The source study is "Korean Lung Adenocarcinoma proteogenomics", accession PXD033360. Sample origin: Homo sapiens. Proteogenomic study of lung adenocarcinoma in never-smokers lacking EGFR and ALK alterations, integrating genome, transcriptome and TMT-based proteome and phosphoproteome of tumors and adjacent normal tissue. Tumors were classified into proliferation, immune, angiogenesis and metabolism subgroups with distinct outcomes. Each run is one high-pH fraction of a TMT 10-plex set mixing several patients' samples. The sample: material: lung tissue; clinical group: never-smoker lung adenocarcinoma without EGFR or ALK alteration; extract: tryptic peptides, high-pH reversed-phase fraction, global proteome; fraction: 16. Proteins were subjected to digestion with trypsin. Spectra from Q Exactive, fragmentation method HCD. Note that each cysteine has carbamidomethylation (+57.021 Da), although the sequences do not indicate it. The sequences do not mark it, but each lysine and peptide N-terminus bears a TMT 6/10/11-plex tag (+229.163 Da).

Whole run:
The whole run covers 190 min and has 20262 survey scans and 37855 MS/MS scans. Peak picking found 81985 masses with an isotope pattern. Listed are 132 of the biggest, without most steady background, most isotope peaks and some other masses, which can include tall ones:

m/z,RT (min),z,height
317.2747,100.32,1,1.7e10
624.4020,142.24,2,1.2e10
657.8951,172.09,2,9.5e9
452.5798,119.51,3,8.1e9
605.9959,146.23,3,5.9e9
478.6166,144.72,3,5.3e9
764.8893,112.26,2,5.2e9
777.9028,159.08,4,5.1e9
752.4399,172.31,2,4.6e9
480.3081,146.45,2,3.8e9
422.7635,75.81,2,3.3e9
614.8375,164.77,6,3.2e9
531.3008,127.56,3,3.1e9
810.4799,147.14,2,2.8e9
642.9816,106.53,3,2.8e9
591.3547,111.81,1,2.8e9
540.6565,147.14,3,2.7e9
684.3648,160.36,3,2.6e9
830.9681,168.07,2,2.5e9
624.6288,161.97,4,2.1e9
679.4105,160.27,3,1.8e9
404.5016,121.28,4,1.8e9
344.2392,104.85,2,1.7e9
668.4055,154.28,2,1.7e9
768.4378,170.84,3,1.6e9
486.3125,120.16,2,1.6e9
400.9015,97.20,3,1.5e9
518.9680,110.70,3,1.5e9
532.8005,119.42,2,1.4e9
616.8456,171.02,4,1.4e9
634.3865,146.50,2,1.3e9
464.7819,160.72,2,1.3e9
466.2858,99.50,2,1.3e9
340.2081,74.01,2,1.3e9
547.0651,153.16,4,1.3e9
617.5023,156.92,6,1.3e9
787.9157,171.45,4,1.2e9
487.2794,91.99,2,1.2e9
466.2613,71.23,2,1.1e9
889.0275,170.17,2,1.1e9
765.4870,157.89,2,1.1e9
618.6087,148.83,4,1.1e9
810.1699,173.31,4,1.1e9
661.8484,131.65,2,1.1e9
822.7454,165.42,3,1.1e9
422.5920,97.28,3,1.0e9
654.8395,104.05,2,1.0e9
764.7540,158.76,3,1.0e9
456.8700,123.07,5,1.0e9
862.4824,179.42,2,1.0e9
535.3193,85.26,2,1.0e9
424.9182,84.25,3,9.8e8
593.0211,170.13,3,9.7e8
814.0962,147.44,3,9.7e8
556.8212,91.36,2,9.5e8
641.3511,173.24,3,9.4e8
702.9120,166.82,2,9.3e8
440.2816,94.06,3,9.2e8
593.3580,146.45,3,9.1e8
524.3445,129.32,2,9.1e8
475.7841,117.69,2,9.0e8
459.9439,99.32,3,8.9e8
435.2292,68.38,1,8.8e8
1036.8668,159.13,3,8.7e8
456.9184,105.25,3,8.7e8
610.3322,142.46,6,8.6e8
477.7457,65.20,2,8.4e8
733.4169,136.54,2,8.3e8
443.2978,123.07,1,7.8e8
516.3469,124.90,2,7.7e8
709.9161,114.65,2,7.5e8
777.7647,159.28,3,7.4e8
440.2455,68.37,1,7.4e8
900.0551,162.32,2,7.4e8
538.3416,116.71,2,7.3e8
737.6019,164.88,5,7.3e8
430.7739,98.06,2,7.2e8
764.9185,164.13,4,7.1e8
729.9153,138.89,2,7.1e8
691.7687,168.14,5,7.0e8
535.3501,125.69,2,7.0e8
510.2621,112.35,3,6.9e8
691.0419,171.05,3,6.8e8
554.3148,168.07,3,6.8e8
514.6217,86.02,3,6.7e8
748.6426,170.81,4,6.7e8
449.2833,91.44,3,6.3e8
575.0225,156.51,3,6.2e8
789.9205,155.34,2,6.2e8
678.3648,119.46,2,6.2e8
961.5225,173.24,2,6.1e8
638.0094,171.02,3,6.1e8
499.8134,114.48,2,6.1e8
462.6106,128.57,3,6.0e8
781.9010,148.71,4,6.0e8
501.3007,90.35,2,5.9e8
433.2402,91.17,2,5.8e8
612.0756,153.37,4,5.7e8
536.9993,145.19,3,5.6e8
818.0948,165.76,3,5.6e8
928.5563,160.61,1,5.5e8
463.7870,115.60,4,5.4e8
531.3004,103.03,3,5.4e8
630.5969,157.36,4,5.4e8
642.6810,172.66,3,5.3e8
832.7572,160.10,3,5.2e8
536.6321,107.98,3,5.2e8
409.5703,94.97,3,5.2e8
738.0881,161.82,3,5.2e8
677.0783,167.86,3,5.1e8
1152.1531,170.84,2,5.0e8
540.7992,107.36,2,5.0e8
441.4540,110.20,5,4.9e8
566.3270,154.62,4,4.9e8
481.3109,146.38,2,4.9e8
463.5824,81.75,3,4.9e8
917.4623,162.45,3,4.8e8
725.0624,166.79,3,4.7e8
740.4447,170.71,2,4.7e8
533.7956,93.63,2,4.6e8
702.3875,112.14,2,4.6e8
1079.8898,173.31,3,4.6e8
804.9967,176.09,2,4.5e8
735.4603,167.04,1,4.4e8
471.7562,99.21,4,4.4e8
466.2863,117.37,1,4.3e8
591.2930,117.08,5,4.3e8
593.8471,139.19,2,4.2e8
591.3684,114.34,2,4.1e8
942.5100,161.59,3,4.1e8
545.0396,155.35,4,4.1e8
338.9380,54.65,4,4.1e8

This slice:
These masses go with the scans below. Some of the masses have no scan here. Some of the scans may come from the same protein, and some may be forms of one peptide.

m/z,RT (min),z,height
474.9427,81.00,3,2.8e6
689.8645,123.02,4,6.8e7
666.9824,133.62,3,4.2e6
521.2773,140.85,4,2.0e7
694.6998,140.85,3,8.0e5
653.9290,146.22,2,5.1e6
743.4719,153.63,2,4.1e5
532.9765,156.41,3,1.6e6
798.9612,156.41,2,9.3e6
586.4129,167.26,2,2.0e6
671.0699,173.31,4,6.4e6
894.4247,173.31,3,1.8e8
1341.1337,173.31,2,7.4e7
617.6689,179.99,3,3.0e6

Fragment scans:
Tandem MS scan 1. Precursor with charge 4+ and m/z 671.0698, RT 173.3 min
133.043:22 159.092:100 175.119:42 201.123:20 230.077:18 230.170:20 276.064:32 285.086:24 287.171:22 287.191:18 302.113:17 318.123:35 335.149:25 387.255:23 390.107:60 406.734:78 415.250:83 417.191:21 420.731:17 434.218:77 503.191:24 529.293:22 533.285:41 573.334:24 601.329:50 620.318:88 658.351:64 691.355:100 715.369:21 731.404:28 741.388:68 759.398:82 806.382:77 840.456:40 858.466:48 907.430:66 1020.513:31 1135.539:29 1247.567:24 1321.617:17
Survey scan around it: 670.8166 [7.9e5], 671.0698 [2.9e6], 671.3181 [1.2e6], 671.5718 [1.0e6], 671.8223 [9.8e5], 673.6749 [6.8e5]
Leading candidate: GQWGTVCDNLWDLTDASVVCR 99%
Protein: Galectin-3-binding protein (LGALS3BP, Q08380)
Fragment matches:
mz,ion
175.119,y_1
335.149,y_2
434.218,y_3
533.285,y_4
620.318,y_5
691.355,y_6
806.382,y_7
907.430,y_8
1020.513,y_9
1135.539,y_10
1321.617,y_11
287.191,b_1
415.250,b_2
601.329,b_3
658.351,b_4
759.398,b_5
858.466,b_6
1247.567,b_9
318.123,y_2-NH3
417.191,y_3-NH3
741.388,b_5-H2O
840.456,b_6-H2O
387.255,a_2
573.334,a_3
731.404,a_5
201.123,int. TV
230.077,int. DN
276.064,int. CD
302.113,int. WD
390.107,int. CDN
503.191,int. CDNL
133.043,Imm-C(cam)
159.092,Imm-W
230.170,cleaved tag

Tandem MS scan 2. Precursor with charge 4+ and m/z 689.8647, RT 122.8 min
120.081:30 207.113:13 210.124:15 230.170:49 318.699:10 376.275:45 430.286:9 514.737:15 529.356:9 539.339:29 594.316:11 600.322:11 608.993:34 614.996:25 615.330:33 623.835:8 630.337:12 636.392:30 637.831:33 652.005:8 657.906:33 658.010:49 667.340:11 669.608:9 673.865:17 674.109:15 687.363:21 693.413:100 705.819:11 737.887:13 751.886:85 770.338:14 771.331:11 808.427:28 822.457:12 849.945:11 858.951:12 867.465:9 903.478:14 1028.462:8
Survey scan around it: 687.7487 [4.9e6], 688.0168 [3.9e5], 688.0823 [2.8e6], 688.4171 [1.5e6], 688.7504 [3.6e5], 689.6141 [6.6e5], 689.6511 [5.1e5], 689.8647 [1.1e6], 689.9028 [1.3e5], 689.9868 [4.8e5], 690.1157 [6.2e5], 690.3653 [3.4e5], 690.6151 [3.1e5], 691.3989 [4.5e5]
Leading candidate: LSVSGRDENSVELTM(ox)AEGPYK 90%
Protein: Neutral alpha-glucosidase AB (GANAB, Q14697)
Fragment matches:
mz,ion
376.275,y_1
539.339,y_2
636.392,y_3
318.699,y_3++
693.413,y_4
822.457,y_5
430.286,b_2
529.356,b_3
594.316,b_9++
637.831,b_10++
687.363,b_11++
751.886,b_12++
808.427,b_13++
858.951,b_14++
849.945,b_14-H2O++
673.865,precursor-CH4SO++++
230.170,cleaved tag
674.109,precursor-CH4SO++++ M+1

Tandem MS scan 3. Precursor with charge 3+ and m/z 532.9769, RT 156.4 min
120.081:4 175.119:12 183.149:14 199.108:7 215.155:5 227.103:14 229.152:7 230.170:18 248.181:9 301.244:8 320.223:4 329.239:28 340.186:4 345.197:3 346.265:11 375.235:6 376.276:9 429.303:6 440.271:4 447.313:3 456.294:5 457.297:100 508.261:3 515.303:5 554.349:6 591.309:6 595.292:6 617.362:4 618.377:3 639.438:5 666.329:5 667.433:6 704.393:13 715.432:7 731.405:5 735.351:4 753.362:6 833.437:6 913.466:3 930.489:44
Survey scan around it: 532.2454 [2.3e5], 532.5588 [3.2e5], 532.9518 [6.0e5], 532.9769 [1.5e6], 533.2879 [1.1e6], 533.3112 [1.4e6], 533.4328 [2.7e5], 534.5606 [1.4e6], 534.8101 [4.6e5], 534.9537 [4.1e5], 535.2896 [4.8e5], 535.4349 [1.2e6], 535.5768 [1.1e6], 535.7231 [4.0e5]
Leading candidate: VQPIPELSELSR 99%
Protein: Unconventional myosin-XVIIIa (MYO18A, Q92614)
Fragment matches:
mz,ion
175.119,y_1
375.235,y_3
591.309,y_5
704.393,y_6
833.437,y_7
930.489,y_8
329.239,b_1
457.297,b_2
554.349,b_3
667.433,b_4
913.466,y_8-NH3
440.271,b_2-NH3
301.244,a_1
429.303,a_2
639.438,a_4
199.108,int. PE-CO
227.103,int. PE
340.186,int. IPE
230.170,cleaved tag

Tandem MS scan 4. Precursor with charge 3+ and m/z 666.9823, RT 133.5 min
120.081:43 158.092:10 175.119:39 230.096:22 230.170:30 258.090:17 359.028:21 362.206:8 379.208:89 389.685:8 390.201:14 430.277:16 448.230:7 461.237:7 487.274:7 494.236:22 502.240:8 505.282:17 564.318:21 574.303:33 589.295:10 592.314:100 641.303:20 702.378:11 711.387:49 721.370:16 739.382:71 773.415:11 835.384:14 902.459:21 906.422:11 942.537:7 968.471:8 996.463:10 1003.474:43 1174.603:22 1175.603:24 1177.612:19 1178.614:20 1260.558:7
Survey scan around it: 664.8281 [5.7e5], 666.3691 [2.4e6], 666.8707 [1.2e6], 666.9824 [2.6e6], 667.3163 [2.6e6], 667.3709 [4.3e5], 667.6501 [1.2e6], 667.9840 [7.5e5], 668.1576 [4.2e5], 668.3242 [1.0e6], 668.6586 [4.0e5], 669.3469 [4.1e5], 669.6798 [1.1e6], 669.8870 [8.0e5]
Leading candidate: STSSFPCPAGHFN(deam)GFR 99%
Protein: Galectin-3-binding protein (LGALS3BP, Q08380)
Fragment matches:
mz,ion
175.119,y_1
379.208,y_3
494.236,y_4
641.303,y_5
389.685,y_6++
835.384,y_7
906.422,y_8
1003.474,y_9
502.240,y_9++
1260.558,y_11
505.282,b_3
592.314,b_4
739.382,b_5
996.463,b_7
158.092,y_1-NH3
487.274,b_3-H2O
574.303,b_4-H2O
721.370,b_5-H2O
564.318,a_4
711.387,a_5
968.471,a_7
230.096,int. PC-CO
258.090,int. PC
120.081,Imm-F
230.170,cleaved tag

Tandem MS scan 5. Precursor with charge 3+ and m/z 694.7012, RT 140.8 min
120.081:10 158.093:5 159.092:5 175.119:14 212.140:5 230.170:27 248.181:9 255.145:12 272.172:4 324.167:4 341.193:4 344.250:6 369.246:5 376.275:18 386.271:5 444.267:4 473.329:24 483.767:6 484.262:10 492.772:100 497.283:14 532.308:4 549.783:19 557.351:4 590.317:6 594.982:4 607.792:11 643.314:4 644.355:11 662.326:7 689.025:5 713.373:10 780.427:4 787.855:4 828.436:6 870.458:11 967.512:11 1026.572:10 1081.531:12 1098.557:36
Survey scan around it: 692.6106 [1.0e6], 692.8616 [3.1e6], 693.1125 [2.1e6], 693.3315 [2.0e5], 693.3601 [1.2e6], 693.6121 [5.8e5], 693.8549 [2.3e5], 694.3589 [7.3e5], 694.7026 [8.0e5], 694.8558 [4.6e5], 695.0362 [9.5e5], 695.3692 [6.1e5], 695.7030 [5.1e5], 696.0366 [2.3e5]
Leading candidate: RYFTWDPSRFPQPR 99%
Protein: Neutral alpha-glucosidase AB (GANAB, Q14697)
Fragment matches:
mz,ion
175.119,y_1
272.172,y_2
497.283,y_4
644.355,y_5
492.772,y_8++
386.271,b_1
1098.557,b_6
549.783,b_6++
158.093,y_1-NH3
255.145,y_2-NH3
870.458,y_7-NH3
967.512,y_8-NH3
483.767,y_8-H2O++
484.262,y_8-NH3++
532.308,b_2-NH3
780.427,b_4-NH3
1081.531,b_6-NH3
689.025,precursor-NH3+++
341.193,int. PSR
713.373,int. PSRFPQ
120.081,Imm-F
159.092,Imm-W
230.170,cleaved tag

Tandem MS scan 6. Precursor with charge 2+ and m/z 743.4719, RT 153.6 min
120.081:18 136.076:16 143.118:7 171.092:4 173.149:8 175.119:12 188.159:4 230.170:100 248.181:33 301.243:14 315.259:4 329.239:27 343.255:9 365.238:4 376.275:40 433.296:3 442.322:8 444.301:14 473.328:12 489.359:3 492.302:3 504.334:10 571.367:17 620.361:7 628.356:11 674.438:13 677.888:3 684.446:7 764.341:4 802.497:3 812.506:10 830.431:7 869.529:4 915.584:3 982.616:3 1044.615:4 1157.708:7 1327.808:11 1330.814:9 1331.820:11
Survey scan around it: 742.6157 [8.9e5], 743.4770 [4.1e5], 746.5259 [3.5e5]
Leading candidate: VLELQGLQK 99%
Protein: Neutral alpha-glucosidase AB (GANAB, Q14697)
Fragment matches:
mz,ion
376.275,y_1
504.334,y_2
674.438,y_4
802.497,y_5
915.584,y_6
1044.615,y_7
1157.708,y_8
329.239,b_1
442.322,b_2
571.367,b_3
684.446,b_4
812.506,b_5
869.529,b_6
982.616,b_7
301.243,a_1
230.170,cleaved tag

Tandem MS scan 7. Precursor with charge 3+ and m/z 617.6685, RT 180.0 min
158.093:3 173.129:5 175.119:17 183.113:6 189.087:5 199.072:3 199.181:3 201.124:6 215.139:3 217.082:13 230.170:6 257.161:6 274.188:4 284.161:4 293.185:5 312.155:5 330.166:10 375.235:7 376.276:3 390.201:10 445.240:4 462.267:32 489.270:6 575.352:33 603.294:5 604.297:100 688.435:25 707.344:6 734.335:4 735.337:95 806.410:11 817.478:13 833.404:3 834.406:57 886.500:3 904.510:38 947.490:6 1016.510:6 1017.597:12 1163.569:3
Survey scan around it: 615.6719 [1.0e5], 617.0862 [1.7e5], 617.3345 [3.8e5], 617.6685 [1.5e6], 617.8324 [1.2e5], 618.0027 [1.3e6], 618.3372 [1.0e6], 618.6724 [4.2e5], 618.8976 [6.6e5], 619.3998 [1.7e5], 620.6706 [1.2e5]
Leading candidate: CVDMVISELISTVR 99%
Protein: Dynamin-1 (DNM1, Q05193)
Fragment matches:
mz,ion
175.119,y_1
274.188,y_2
375.235,y_3
462.267,y_4
575.352,y_5
688.435,y_6
817.478,y_7
904.510,y_8
1017.597,y_9
390.201,b_1
489.270,b_2
604.297,b_3
735.337,b_4
834.406,b_5
947.490,b_6
1163.569,b_8
158.093,y_1-NH3
257.161,y_2-NH3
445.240,y_4-NH3
886.500,y_8-H2O
1016.510,b_7-H2O
707.344,a_4
806.410,a_5
173.129,int. IS-CO
183.113,int. IS-H2O
189.087,int. ST
199.072,int. SE-H2O
201.124,int. IS
217.082,int. SE
312.155,int. ISE-H2O
330.166,int. ISE
230.170,cleaved tag

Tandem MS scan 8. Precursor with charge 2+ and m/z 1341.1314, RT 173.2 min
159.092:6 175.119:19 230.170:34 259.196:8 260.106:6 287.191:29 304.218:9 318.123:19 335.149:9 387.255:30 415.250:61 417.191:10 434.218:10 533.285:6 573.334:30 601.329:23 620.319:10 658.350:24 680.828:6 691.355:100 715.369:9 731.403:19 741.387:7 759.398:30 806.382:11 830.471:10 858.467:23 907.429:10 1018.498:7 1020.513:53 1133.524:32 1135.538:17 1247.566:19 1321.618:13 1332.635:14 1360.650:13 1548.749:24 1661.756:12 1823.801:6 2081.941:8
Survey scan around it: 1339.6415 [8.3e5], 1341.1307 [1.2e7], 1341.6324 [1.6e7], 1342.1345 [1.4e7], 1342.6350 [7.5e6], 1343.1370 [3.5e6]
The same neutral mass as scan 1, in a different charge state and at about the same time. The peaks in common include scan 1's y_4, y_5, y_6, y_7, y_8, y_9, y_10 and y_11.
Leading candidate: GQWGTVCDNLWDLTDASVVCR 99%
Protein: Galectin-3-binding protein (LGALS3BP, Q08380)
Fragment matches:
mz,ion
175.119,y_1
335.149,y_2
434.218,y_3
533.285,y_4
620.319,y_5
691.355,y_6
806.382,y_7
907.429,y_8
1020.513,y_9
1135.538,y_10
1321.618,y_11
1548.749,y_13
1823.801,y_15
287.191,b_1
415.250,b_2
601.329,b_3
658.350,b_4
759.398,b_5
858.467,b_6
1018.498,b_7
1133.524,b_8
1247.566,b_9
1360.650,b_10
1661.756,b_12
318.123,y_2-NH3
417.191,y_3-NH3
741.387,b_5-H2O
259.196,a_1
387.255,a_2
573.334,a_3
731.403,a_5
830.471,a_6
260.106,int. VC
159.092,Imm-W
230.170,cleaved tag

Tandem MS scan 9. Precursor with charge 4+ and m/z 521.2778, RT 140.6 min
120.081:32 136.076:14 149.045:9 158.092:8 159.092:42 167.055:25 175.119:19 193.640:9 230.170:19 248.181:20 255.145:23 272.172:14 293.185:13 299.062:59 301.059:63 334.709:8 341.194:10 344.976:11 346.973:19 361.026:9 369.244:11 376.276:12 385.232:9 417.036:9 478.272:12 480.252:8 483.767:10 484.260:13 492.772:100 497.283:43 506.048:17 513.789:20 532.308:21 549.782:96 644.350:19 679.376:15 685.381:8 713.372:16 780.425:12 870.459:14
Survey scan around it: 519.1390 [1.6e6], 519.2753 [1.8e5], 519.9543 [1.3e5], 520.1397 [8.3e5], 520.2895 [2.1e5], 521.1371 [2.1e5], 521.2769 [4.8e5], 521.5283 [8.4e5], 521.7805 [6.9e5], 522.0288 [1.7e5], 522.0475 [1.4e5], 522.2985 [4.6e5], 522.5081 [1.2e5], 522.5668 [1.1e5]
Same neutral mass as scan 5, in a different charge state and at about the same time. Shared peaks include scan 5's b_6++, y_1, y_2, y_4, y_5 and y_8++.
Leading candidate: RYFTWDPSRFPQPR 90%
Protein: Neutral alpha-glucosidase AB (GANAB, Q14697)
Fragment matches:
mz,ion
175.119,y_1
272.172,y_2
497.283,y_4
644.350,y_5
492.772,y_8++
193.640,b_1++
549.782,b_6++
480.252,b_9+++
158.092,y_1-NH3
255.145,y_2-NH3
870.459,y_7-NH3
483.767,y_8-H2O++
484.260,y_8-NH3++
532.308,b_2-NH3
679.376,b_3-NH3
780.425,b_4-NH3
341.194,int. PSR
713.372,int. PSRFPQ
120.081,Imm-F
136.076,Imm-Y
159.092,Imm-W
230.170,cleaved tag

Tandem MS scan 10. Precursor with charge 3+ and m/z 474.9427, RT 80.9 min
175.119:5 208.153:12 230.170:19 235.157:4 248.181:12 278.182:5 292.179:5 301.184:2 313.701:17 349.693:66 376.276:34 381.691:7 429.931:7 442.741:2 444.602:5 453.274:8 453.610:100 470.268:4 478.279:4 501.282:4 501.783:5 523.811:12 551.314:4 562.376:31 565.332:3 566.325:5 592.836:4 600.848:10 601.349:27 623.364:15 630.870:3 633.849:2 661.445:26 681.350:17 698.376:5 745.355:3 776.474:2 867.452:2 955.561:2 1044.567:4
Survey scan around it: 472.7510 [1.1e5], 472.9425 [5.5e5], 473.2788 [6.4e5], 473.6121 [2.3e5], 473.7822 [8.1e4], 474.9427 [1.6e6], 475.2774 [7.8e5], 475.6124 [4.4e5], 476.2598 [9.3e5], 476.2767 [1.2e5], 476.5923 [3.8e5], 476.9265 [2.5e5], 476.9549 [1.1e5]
Leading candidate: M(ox)RNDVSVK 99%
Protein: Arfaptin-1 (ARFIP1, P53367)
Fragment matches:
mz,ion
376.276,y_1
562.376,y_3
661.445,y_4
776.474,y_5
523.811,y_7++
381.691,b_4++
698.376,b_4-CH4SO
745.355,b_4-NH3
453.610,precursor-CH4SO+++
230.170,cleaved tag

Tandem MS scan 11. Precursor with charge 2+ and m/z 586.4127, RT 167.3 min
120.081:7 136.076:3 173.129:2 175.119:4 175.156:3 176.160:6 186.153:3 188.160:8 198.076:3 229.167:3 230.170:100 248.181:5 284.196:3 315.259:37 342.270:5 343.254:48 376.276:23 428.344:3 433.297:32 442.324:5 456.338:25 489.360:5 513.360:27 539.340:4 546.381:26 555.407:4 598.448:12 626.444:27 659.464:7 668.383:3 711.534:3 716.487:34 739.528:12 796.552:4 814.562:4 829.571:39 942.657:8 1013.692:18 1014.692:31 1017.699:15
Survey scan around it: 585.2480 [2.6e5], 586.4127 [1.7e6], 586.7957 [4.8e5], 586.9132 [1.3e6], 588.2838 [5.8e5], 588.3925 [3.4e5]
Leading candidate: ILGLLGK 99%
Protein: AP-4 complex subunit epsilon-1 (AP4E1, Q9UPM8)
Fragment matches:
mz,ion
376.276,y_1
433.297,y_2
546.381,y_3
659.464,y_4
716.487,y_5
829.571,y_6
343.254,b_1
456.338,b_2
513.360,b_3
626.444,b_4
739.528,b_5
796.552,b_6
315.259,a_1
428.344,a_2
598.448,a_4
711.534,a_5
284.196,int. LGL
230.170,cleaved tag

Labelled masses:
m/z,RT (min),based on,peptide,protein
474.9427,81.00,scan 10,M(ox)RNDVSVK,ARFIP1
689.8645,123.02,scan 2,LSVSGRDENSVELTM(ox)AEGPYK,GANAB
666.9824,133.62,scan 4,STSSFPCPAGHFN(deam)GFR,LGALS3BP
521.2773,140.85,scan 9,RYFTWDPSRFPQPR,GANAB
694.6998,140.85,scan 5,RYFTWDPSRFPQPR,GANAB
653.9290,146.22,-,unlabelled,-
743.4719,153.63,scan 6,VLELQGLQK,GANAB
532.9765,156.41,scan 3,VQPIPELSELSR,MYO18A
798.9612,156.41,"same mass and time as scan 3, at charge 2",VQPIPELSELSR,MYO18A
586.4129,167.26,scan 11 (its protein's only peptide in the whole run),ILGLLGK,AP4E1 (rests on one peptide)
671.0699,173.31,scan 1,GQWGTVCDNLWDLTDASVVCR,LGALS3BP
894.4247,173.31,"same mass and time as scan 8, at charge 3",GQWGTVCDNLWDLTDASVVCR,LGALS3BP
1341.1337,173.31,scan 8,GQWGTVCDNLWDLTDASVVCR,LGALS3BP
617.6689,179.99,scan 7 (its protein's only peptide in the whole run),CVDMVISELISTVR,DNM1 (rests on one peptide)

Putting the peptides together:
- Scans 1, 4 and 8: 2 peptides of Galectin-3-binding protein (LGALS3BP, Q08380). These scans cover residues 43-63 and 555-570 of its 585 residues.
- Scans 2, 5, 6 and 9: 3 peptides of Neutral alpha-glucosidase AB (GANAB, Q14697). These scans cover residues 88-96, 128-148 and 437-450 of its 944 residues.